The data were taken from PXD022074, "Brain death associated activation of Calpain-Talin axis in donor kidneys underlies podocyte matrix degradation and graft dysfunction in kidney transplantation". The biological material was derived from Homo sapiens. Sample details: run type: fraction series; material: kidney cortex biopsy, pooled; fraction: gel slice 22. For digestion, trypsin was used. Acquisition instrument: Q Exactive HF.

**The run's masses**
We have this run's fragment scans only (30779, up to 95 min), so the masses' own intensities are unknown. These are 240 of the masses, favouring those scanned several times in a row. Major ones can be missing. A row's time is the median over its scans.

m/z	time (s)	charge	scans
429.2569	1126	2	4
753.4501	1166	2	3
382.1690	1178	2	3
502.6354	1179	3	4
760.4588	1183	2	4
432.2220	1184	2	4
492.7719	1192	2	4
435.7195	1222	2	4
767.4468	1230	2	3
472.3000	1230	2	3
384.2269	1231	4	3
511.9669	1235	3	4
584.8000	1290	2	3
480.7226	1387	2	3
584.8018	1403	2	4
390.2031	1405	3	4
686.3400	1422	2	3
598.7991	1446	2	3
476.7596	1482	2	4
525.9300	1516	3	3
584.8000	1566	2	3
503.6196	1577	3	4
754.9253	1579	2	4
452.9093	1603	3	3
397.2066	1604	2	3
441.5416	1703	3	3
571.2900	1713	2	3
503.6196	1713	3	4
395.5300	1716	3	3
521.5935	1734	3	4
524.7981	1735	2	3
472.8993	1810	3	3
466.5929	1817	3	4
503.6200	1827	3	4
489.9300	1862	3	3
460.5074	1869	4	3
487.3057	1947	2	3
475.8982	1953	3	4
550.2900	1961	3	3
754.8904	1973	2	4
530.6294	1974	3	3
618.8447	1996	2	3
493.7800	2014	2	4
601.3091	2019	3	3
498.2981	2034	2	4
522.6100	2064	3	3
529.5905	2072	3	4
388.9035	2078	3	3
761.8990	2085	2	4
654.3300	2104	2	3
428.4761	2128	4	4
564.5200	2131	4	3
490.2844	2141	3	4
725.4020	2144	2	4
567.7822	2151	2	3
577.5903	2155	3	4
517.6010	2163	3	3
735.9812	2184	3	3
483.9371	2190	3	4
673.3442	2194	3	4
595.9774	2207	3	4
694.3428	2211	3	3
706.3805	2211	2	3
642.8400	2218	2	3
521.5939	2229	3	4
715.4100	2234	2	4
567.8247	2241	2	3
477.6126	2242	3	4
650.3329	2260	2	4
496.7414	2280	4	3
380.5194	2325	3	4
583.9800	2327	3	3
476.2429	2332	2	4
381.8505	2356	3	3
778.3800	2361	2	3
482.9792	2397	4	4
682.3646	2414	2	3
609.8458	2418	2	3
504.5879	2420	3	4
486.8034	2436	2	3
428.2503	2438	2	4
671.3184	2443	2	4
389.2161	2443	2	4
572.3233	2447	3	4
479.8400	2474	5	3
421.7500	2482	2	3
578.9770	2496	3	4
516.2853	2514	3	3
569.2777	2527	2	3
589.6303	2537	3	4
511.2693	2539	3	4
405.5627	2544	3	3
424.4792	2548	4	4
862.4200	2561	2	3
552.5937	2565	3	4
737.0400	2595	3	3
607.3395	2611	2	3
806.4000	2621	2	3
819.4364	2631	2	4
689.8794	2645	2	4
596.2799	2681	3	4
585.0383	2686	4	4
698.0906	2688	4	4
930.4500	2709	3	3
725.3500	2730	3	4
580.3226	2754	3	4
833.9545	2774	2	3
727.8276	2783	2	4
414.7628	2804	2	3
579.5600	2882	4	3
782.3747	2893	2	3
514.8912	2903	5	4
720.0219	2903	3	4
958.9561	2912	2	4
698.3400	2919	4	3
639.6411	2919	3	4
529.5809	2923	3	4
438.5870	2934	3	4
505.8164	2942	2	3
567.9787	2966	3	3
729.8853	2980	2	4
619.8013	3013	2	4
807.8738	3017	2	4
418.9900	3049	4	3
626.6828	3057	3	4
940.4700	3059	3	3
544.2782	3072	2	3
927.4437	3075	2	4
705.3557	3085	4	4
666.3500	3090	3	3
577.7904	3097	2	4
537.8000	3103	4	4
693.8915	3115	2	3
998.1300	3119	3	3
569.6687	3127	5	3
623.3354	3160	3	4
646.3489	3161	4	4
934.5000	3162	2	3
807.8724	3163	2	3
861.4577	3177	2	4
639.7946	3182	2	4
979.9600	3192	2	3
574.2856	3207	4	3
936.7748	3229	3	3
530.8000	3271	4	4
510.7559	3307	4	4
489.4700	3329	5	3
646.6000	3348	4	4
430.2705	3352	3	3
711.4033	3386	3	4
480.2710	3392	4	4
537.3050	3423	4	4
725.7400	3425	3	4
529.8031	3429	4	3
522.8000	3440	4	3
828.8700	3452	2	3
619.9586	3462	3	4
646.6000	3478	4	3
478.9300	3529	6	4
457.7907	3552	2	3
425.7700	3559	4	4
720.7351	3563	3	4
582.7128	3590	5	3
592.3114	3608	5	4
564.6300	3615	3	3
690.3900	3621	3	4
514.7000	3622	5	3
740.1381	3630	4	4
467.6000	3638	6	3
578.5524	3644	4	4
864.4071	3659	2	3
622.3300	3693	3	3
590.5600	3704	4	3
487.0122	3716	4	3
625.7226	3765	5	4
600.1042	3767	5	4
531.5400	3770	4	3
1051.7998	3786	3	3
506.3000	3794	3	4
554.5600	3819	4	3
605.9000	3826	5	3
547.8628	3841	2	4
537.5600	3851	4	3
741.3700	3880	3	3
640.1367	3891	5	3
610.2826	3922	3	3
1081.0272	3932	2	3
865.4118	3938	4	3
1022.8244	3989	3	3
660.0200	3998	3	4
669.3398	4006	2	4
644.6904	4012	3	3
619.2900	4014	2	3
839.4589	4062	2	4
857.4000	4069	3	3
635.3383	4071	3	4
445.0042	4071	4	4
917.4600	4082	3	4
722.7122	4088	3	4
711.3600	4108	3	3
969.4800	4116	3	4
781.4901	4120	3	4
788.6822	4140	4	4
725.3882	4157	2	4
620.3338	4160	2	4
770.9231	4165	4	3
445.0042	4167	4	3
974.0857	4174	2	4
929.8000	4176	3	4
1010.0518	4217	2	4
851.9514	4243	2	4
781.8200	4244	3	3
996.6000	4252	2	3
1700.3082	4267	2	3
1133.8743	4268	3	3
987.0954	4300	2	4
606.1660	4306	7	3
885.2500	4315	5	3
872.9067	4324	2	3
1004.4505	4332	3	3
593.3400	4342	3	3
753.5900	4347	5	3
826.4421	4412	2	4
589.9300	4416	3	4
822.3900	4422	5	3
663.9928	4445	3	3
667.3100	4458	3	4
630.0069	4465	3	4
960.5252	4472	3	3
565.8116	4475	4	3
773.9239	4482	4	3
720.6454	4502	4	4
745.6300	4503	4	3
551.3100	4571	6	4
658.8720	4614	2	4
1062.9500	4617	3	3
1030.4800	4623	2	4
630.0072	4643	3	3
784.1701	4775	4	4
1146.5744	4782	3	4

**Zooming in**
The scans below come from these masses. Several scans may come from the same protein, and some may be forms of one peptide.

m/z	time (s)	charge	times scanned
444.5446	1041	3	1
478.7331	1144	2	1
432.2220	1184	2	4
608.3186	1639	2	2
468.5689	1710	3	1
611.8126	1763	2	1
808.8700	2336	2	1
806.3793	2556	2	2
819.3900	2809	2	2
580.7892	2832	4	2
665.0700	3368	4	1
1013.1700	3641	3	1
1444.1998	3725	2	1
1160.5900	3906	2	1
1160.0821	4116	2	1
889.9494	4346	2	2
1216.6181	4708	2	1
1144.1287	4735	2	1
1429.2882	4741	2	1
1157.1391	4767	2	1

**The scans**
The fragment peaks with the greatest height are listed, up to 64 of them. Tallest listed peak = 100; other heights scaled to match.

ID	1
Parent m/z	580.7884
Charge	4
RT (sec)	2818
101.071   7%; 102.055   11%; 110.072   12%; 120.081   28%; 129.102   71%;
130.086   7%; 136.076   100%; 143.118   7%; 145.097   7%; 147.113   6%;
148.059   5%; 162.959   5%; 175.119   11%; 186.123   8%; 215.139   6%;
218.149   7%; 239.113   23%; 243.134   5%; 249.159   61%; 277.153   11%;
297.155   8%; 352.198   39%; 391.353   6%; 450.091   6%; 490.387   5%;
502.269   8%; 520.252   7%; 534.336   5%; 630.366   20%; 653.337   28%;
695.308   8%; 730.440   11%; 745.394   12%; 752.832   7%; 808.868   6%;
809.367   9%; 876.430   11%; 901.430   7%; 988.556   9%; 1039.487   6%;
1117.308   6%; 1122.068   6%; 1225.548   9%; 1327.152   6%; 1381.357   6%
Proposed peptide: IYLEGKIDYGEYMDKNNVR
Conf.: 99%
Other possibilities: n/a
Identified fragments:
102.055  immonium E
136.076  immonium Y
175.119  y1+
186.123  internal GK
215.139  internal LE-CO
243.134  internal LE
249.159  a2+
277.153  b2+
502.269  y4+
520.252  y8++
630.366  y5+
745.394  y6+
808.868  y13++
809.367  y13++ M+1
876.430  y7+
901.430  y15++
1039.487  y8+
1225.548  y10+

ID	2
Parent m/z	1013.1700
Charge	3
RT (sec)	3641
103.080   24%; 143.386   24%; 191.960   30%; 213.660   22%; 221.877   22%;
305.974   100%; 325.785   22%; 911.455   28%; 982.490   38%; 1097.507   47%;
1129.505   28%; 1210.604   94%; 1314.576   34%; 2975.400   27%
Proposed peptide: RVLSGQDDEEQGLTAQVLDASSLSFNTR via the M+1 peak
Conf.: 60%
Other possibilities: n/a
Identified fragments:
911.455  y8+
982.490  y9+
1097.507  y10+
1129.505  b10+
1210.604  y11+
1314.576  b12+

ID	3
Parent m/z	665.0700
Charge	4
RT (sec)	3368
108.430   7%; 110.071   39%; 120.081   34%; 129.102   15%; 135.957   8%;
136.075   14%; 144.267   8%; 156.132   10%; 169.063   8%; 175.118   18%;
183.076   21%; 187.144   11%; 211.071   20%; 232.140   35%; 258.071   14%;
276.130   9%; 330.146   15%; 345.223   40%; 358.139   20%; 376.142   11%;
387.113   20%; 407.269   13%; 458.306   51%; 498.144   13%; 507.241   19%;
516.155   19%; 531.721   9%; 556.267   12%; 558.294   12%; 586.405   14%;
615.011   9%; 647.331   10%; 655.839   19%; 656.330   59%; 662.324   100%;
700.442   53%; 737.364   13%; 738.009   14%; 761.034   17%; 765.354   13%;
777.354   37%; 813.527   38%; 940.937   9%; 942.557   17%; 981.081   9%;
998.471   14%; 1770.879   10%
Proposed peptide: GTFS(+27.99)QLSELHC(+57.02)DKLHVDPENFR
Conf.: 15%
Other possibilities: GT(+27.99)FSQLSELHC(+57.02)DKLHVDPENFR 10%; (+27.99)-GTFSQLSELHC(+57.02)DKLHVDPENFR 10%
Identified fragments for the first candidate:
110.071  immonium H
120.081  immonium F
175.118  y1+
507.241  y8++
556.267  y13+++
662.324  b6+
765.354  y12++
777.354  y6+
940.937  b16++
998.471  b17++

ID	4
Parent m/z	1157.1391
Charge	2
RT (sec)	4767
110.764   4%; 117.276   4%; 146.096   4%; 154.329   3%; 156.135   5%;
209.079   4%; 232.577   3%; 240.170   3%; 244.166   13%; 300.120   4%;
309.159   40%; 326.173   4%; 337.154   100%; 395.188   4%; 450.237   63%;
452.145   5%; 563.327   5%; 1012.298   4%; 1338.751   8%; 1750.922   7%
Proposed peptide: (+26.02)-YFILPDSLPLDTLLVDVEPK
Conf.: 40%
Other possibilities: n/a
Identified fragments:
244.166  y2+
300.120  internal PDS
309.159  a2+
326.173  internal LPD
337.154  b2+
450.237  b3+
563.327  b4+
1338.751  y12+

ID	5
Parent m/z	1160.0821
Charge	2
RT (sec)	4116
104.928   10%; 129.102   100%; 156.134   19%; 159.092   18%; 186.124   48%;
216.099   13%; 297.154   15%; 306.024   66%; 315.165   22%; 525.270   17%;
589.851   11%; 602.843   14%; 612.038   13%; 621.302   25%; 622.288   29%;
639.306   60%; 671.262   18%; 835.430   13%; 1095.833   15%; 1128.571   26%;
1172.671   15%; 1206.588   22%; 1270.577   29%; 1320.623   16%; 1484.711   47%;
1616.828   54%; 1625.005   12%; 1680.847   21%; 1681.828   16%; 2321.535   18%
Proposed peptide: (-17.03)-QVEGKNPVTIFSLATNEM(+15.99)WR
Conf.: 60%
Other possibilities: n/a
Identified fragments:
159.092  immonium W
297.154  internal EGK-H2O
315.165  internal EGK
525.270  b5+
621.302  b6-H2O+
622.288  b6-NH3+
639.306  b6+
835.430  b8+
1206.588  y10-CH4SO+
1270.577  y10+
1484.711  y12+
1616.828  y14-CH4SO+
1680.847  y14+

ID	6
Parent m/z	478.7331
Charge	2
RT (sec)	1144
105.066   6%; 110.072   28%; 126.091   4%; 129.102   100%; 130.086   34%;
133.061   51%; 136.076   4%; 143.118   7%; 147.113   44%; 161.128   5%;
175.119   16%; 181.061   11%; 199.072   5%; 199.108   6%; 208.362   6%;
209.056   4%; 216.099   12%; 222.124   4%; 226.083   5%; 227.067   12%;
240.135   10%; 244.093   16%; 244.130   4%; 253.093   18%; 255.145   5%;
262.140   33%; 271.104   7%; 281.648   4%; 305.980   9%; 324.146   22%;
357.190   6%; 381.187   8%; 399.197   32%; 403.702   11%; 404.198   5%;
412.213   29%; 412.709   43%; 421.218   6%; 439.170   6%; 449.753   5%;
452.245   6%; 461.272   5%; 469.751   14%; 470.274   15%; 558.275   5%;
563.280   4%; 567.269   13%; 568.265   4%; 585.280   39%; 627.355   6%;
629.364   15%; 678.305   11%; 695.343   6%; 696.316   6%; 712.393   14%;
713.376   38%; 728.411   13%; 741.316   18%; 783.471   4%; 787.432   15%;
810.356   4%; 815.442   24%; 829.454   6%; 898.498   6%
Proposed peptide: DQKWHDK
Conf.: 99%
Other possibilities: n/a
Identified fragments:
110.072  immonium H
129.102  y1-H2O+
130.086  y1-NH3+
147.113  y1+
216.099  a2+
226.083  b2-H2O+
227.067  b2-NH3+
244.093  b2+
244.130  y2-H2O+
253.093  internal HD
262.140  y2+
324.146  internal WH
357.190  y5++
381.187  y3-H2O+
399.197  y3+
412.213  y6-H2O++
412.709  y6-NH3++
421.218  y6++
439.170  internal WHD
558.275  b4+
567.269  y4-H2O+
585.280  y4+
678.305  b5-NH3+
713.376  y5+
810.356  b6+

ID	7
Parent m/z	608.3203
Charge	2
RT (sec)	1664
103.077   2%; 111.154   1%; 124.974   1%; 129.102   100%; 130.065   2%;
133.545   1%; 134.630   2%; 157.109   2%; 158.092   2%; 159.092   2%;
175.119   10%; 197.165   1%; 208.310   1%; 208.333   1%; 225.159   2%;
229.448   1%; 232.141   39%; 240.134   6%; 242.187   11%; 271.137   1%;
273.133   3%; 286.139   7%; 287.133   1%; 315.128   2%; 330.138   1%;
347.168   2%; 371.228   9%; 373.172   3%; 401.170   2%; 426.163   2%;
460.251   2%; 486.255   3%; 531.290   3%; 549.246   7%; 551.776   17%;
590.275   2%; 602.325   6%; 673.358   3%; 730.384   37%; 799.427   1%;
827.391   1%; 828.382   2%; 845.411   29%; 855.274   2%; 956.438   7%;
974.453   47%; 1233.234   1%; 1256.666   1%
Proposed peptide: IKEN(+0.98)GAAALDGR
Conf.: 99%
Other possibilities: n/a
Identified fragments:
157.109  y1-H2O+
158.092  y1-NH3+
175.119  y1+
225.159  b2-NH3+
232.141  y2+
242.187  b2+
286.139  internal LDG
315.128  internal N(+0.98)GAA
330.138  y3-NH3+
347.168  y3+
371.228  b3+
373.172  internal KEN(+0.98)
460.251  y4+
486.255  b4+
531.290  y5+
551.776  y11++
602.325  y6+
673.358  y7+
730.384  y8+
828.382  y9-NH3+
845.411  y9+
956.438  y10-H2O+
974.453  y10+

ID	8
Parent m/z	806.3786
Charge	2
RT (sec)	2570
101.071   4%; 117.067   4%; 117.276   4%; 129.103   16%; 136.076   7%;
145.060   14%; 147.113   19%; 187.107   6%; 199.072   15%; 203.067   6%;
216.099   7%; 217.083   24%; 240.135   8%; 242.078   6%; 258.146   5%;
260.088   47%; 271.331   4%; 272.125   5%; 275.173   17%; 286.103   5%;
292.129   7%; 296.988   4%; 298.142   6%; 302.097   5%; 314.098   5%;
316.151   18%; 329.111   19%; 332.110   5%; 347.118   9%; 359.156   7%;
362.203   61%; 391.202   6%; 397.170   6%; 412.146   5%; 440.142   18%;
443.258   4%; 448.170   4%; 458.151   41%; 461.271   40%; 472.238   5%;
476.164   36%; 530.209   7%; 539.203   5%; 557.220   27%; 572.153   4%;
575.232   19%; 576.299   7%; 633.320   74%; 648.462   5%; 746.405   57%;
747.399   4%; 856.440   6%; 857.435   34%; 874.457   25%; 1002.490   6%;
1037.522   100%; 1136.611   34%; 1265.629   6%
Proposed peptide: SGDSEVYQLGDVSQK
Conf.: 99%
Other possibilities: n/a
Identified fragments:
101.071  immonium Q
117.067  a2+
129.103  y1-H2O+
136.076  immonium Y
145.060  b2+
147.113  y1+
187.107  internal VS
199.072  internal SE-H2O
203.067  internal DS
216.099  internal SQ
217.083  internal SE
242.078  b3-H2O+
258.146  y2-NH3+
260.088  b3+
272.125  internal GDV
275.173  y2+
292.129  internal YQ
298.142  internal SEV-H2O
314.098  internal DSE-H2O
316.151  internal SEV
329.111  b4-H2O+
332.110  internal DSE
347.118  b4+
359.156  internal GDVS
362.203  y3+
443.258  y4-H2O+
448.170  a5+
458.151  b5-H2O+
461.271  y4+
476.164  b5+
557.220  b6-H2O+
575.232  b6+
576.299  y5+
633.320  y6+
746.405  y7+
856.440  y8-H2O+
857.435  y8-NH3+
874.457  y8+
1037.522  y9+
1136.611  y10+
1265.629  y11+

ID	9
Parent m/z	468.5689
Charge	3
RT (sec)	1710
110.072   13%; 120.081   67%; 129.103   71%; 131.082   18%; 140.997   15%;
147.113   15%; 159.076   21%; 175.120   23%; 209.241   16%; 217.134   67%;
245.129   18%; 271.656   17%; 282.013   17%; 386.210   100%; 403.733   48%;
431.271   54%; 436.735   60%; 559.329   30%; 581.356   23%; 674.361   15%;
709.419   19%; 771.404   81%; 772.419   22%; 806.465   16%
Proposed peptide: GTPFETPDQGKAR
Conf.: 99%
Other possibilities: n/a
Identified fragments:
120.081  immonium F
131.082  a2+
159.076  b2+
175.120  y1+
217.134  internal PF-CO
245.129  internal PF
271.656  y5-NH3++
386.210  y7++
431.271  y4+
436.735  y8++
559.329  y5+
674.361  y6+
771.404  y7+

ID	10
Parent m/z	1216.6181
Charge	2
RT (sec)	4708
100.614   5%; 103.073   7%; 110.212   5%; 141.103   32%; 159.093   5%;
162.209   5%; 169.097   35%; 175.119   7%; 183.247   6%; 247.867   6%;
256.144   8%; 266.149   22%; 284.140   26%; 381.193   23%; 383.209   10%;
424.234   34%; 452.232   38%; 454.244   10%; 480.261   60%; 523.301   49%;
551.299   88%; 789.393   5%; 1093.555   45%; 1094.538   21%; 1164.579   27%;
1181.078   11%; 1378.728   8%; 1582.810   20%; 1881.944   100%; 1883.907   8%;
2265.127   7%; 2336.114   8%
Proposed peptide: APPWVPAMGFTLAPSLGC(+71.04)FVGSR
Conf.: 35%
Other possibilities: n/a
Identified fragments:
141.103  a2+
159.093  immonium W
169.097  b2+
175.119  y1+
256.144  internal PW-CO
266.149  b3+
284.140  internal PW
381.193  internal PPW
383.209  internal PWV
424.234  a4+
452.232  b4+
454.244  internal WVPA
480.261  internal PPWV
523.301  a5+
551.299  b5+
1093.555  y10+
1164.579  y11+
1181.078  y22++
1378.728  y13+
1582.810  y15+
1881.944  y18+

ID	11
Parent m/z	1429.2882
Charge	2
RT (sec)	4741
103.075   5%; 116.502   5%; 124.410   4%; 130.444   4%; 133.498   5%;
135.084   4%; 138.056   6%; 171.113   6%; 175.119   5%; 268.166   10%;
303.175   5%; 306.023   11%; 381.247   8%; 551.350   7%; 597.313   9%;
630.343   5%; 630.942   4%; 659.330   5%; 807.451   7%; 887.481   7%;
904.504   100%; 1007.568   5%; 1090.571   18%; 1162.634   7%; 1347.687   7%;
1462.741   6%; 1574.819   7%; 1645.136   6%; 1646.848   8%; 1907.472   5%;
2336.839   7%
Proposed peptide: AVVPLGLYTGQLALNWAWPPIFFGAR
Conf.: 90%
Other possibilities: n/a
Identified fragments:
171.113  b2+
175.119  y1+
268.166  internal PLG
303.175  y3+
381.247  internal PLGL
597.313  y5+
807.451  y7+
887.481  y8-NH3+
904.504  y8+
1090.571  y9+
1347.687  y11+
1574.819  y13+

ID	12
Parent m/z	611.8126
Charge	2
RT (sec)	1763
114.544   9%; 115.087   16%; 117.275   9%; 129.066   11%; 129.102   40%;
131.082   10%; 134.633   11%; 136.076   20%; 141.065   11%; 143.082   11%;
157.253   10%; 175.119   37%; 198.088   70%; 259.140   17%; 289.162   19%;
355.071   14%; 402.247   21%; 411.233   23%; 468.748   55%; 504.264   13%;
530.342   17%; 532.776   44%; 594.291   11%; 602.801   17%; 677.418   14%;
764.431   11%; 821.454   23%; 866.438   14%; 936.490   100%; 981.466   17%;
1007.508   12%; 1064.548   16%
Proposed peptide: GTGAN(+0.98)GSFKLNR
Conf.: 99%
Other possibilities: n/a
Identified fragments:
129.066  internal GA
131.082  a2+
141.065  b2-H2O+
175.119  y1+
198.088  b3-H2O+
289.162  y2+
402.247  y3+
411.233  y7++
468.748  y8++
504.264  y9++
530.342  y4+
532.776  y10++
602.801  precursor-H2O++
677.418  y5+
764.431  y6+
821.454  y7+
936.490  y8+
1007.508  y9+
1064.548  y10+

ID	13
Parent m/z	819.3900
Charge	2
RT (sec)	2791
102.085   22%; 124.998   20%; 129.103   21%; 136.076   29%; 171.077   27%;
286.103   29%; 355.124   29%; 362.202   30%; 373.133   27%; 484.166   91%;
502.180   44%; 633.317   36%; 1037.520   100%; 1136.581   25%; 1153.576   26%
Against scan 8, the neutral mass is about 26.02 Da heavier. Shared peaks include scan 8's y3+, y6+ and y9+. Moved by the same mass: scan 8's b2+ to 171.077, b3+ to 286.103, b4+ to 373.133, b5+ to 502.180.
Proposed peptide: (+26.02)-SGDSEVYQLGDVSQK
Conf.: 90%
Other possibilities: n/a
Identified fragments:
129.103  y1-H2O+
136.076  immonium Y
171.077  b2+
286.103  b3+
355.124  b4-H2O+
362.202  y3+
373.133  b4+
484.166  b5-H2O+
502.180  b5+
633.317  y6+
1037.520  y9+
1136.581  y10+

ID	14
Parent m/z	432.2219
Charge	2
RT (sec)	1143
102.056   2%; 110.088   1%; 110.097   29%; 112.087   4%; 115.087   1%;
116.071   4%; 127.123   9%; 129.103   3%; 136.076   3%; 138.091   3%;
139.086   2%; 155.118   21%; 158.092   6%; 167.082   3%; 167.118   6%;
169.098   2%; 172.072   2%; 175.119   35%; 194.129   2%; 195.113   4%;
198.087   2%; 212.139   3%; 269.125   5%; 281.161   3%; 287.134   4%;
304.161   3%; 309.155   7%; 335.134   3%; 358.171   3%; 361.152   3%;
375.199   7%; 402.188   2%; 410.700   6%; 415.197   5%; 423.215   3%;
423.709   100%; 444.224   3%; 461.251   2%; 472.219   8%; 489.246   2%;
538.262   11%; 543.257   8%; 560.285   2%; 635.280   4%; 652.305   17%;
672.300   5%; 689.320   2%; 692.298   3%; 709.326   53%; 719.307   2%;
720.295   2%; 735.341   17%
Proposed peptide: VFGGQAER
Conf.: 95%
Other possibilities: n/a
Identified fragments:
102.056  immonium E
112.087  immonium R-NH3
158.092  y1-NH3+
175.119  y1+
287.134  y2-NH3+
304.161  b3+
309.155  y6++
358.171  y3-NH3+
375.199  y3+
423.215  precursor-H2O++
423.709  precursor-NH3++
461.251  a5+
472.219  b5-NH3+
489.246  b5+
543.257  b6-NH3+
560.285  b6+
672.300  b7-NH3+
689.320  b7+

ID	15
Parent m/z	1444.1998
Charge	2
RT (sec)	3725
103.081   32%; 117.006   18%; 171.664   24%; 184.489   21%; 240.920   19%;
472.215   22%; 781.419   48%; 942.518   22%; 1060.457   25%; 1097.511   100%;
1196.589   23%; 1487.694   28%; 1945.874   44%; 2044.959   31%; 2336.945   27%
Proposed peptide: GPSGLGFNIVGGTDQQYVSNDSGIYVSR
Conf.: 60%
Other possibilities: n/a
Identified fragments:
781.419  y7+
942.518  b10+
1097.511  y10+
1196.589  y11+
1487.694  y13+
1945.874  y18+
2044.959  y19+

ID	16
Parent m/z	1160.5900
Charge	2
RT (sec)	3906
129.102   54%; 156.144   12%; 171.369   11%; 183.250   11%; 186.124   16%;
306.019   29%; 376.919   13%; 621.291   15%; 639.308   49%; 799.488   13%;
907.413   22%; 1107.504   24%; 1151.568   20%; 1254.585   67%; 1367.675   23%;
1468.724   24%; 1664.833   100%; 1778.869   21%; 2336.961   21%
Proposed peptide: QVEGKNPVTIFSLATNEMWR
Conf.: 90%
Other possibilities: n/a
Identified fragments:
186.124  internal GK
621.291  y4+
639.308  b6-NH3+
907.413  y7+
1107.504  y9+
1151.568  precursor-H2O++
1254.585  y10+
1367.675  y11+
1468.724  y12+
1664.833  y14+
1778.869  y15+

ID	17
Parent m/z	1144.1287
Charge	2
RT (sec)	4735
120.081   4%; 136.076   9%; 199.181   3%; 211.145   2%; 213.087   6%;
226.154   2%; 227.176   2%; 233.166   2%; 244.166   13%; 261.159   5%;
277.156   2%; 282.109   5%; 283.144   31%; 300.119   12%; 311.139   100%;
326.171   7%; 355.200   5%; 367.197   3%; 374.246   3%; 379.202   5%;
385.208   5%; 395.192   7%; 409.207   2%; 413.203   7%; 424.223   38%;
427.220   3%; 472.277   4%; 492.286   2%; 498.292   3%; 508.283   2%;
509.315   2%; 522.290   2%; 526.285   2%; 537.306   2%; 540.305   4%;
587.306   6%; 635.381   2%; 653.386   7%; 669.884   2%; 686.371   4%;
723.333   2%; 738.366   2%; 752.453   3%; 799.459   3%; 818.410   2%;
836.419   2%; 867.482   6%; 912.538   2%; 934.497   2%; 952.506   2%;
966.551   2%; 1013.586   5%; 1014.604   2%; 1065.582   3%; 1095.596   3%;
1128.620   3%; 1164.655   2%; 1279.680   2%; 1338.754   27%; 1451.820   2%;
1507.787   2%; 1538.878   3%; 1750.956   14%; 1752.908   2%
Proposed peptide: YFILPDSLPLDTLLVDVEPK
Conf.: 99%
Other possibilities: n/a
Identified fragments:
120.081  immonium F
136.076  immonium Y
199.181  internal IL-CO
211.145  internal LP
213.087  internal PD
226.154  y2-H2O+
227.176  internal IL
233.166  internal FI-CO
244.166  y2+
261.159  internal FI
282.109  internal PDS-H2O
283.144  a2+
300.119  internal PDS
311.139  b2+
326.171  internal LPD
355.200  y3-H2O+
374.246  internal FIL
413.203  internal LPDS
424.223  b3+
427.220  internal PLDT
472.277  y4+
509.315  a4+
537.306  b4+
540.305  internal PLDTL
587.306  y5+
653.386  internal PLDTLL
669.884  y12++
686.371  y6+
799.459  y7+
818.410  b7-H2O+
836.419  b7+
912.538  y8+
1013.586  y9+
1128.620  y10+
1338.754  y12+
1451.820  y13+
1538.878  y14+
1750.956  y16+

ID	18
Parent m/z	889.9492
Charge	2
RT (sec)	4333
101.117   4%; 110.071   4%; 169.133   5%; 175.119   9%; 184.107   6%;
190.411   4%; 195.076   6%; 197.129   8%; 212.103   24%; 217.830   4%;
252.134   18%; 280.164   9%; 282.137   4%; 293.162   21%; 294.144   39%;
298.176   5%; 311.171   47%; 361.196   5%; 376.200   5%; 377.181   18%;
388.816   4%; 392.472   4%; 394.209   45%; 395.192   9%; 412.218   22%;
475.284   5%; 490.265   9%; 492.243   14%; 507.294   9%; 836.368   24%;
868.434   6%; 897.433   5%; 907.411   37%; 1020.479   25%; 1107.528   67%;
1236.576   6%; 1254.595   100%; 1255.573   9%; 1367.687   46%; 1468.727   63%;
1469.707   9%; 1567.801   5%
Relative to scan 16, this peptide measures about 541.28 Da lighter. Recurring here: that scan's y7+, y9+, y10+, y11+ and y12+.
Proposed peptide: NPVTIFSLATNEMWR
Conf.: 99%
Other possibilities: n/a
Identified fragments:
169.133  internal PV-CO
175.119  y1+
184.107  a2+
195.076  b2-NH3+
197.129  internal PV
212.103  b2+
280.164  internal PVT-H2O
293.162  b3-H2O+
294.144  b3-NH3+
298.176  internal PVT
311.171  b3+
361.196  y2+
394.209  b4-H2O+
395.192  b4-NH3+
412.218  b4+
492.243  y3+
507.294  b5-H2O+
836.368  y6+
907.411  y7+
1020.479  y8+
1107.528  y9+
1236.576  y10-H2O+
1254.595  y10+
1367.687  y11+
1468.727  y12+
1567.801  y13+

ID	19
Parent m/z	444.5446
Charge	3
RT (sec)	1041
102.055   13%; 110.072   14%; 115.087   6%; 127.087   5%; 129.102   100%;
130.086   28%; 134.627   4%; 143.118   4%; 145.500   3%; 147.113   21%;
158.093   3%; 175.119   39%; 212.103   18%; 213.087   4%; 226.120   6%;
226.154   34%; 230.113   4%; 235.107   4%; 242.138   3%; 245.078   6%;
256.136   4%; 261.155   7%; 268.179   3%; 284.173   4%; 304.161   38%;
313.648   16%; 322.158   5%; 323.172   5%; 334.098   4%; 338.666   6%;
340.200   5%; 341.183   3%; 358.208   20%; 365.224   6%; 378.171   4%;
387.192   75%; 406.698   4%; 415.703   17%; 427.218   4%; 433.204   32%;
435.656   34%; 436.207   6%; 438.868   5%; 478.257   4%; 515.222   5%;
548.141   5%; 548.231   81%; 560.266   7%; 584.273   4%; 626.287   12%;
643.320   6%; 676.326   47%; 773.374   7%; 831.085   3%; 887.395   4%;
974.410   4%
Proposed peptide: KRNEDEDSPNK
Conf.: 99%
Other possibilities: n/a
Identified fragments:
102.055  immonium E
129.102  y1-H2O+
130.086  y1-NH3+
147.113  y1+
256.136  b4-NH3++
261.155  y2+
268.179  b2-NH3+
313.648  b5-NH3++
322.158  b5++
340.200  y3-H2O+
341.183  y3-NH3+
358.208  y3+
378.171  b6-NH3++
438.868  precursor-NH3+++
560.266  y5+
626.287  b5-NH3+
643.320  b5+
887.395  b7+
974.410  b8+

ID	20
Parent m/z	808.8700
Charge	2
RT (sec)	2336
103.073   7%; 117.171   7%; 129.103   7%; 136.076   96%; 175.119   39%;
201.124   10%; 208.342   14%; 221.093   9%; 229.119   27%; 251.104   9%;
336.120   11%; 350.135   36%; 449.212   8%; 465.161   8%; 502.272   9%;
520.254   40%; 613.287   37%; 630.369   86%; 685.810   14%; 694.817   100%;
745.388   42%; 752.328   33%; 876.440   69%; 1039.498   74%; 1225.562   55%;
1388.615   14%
Relative to scan 1, this peptide measures about 703.40 Da lighter. Recurring here: that scan's y1+, y4+, y5+, y6+, y7+, y8+, y8++ and y10+.
Proposed peptide: IDYGEYMDKNNVR
Conf.: 99%
Other possibilities: n/a
Identified fragments:
136.076  immonium Y
175.119  y1+
201.124  a2+
221.093  internal YG
229.119  b2+
336.120  internal DYG
350.135  internal YGE
449.212  b4+
465.161  internal DYGE
502.272  y4+
520.254  y8++
613.287  y10++
630.369  y5+
685.810  y11-H2O++
694.817  y11++
745.388  y6+
752.328  y12++
876.440  y7+
1039.498  y8+
1225.562  y10+
1388.615  y11+

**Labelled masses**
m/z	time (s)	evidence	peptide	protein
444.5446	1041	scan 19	KRNEDEDSPNK	RPL31
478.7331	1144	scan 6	DQKWHDK	RPS23
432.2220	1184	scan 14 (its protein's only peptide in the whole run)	VFGGQAER	SPAG6 (rests on one peptide)
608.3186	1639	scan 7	IKEN(+0.98)GAAALDGR	SYNJ2BP
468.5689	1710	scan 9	GTPFETPDQGKAR	ORMDL1 (or a close relative)
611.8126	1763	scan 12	GTGAN(+0.98)GSFKLNR	H1-10
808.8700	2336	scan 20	IDYGEYMDKNNVR	SSBP1
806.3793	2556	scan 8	SGDSEVYQLGDVSQK	SSBP1
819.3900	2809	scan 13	(+26.02)-SGDSEVYQLGDVSQK	SSBP1
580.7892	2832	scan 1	IYLEGKIDYGEYMDKNNVR	SSBP1
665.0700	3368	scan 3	GTFS(+27.99)QLSELHC(+57.02)DKLHVDPENFR (only a guess)	HBD (or a close relative), if the peptide is right
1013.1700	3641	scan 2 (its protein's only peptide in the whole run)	RVLSGQDDEEQGLTAQVLDASSLSFNTR via the M+1 peak (uncertain)	SFT2D1, if the peptide is right (rests on one peptide)
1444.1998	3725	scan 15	GPSGLGFNIVGGTDQQYVSNDSGIYVSR (uncertain)	SYNJ2BP, if the peptide is right
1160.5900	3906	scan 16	QVEGKNPVTIFSLATNEMWR	SSBP1
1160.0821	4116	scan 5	(-17.03)-QVEGKNPVTIFSLATNEM(+15.99)WR (uncertain)	SSBP1, if the peptide is right
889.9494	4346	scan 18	NPVTIFSLATNEMWR	SSBP1
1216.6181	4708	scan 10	APPWVPAMGFTLAPSLGC(+71.04)FVGSR (only a guess)	TSPO, if the peptide is right
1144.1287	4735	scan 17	YFILPDSLPLDTLLVDVEPK	SNRPD1
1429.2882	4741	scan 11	AVVPLGLYTGQLALNWAWPPIFFGAR	TSPO
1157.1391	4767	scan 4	(+26.02)-YFILPDSLPLDTLLVDVEPK (only a guess)	SNRPD1, if the peptide is right

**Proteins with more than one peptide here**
- Scans 1, 8, 13, 16, 18 and 20: 5 peptides of Single-stranded DNA-binding protein, mitochondrial (SSBP1, Q04837). These scans cover residues 47-81 and 108-126 of its 148 residues. Scan 5 may belong here too.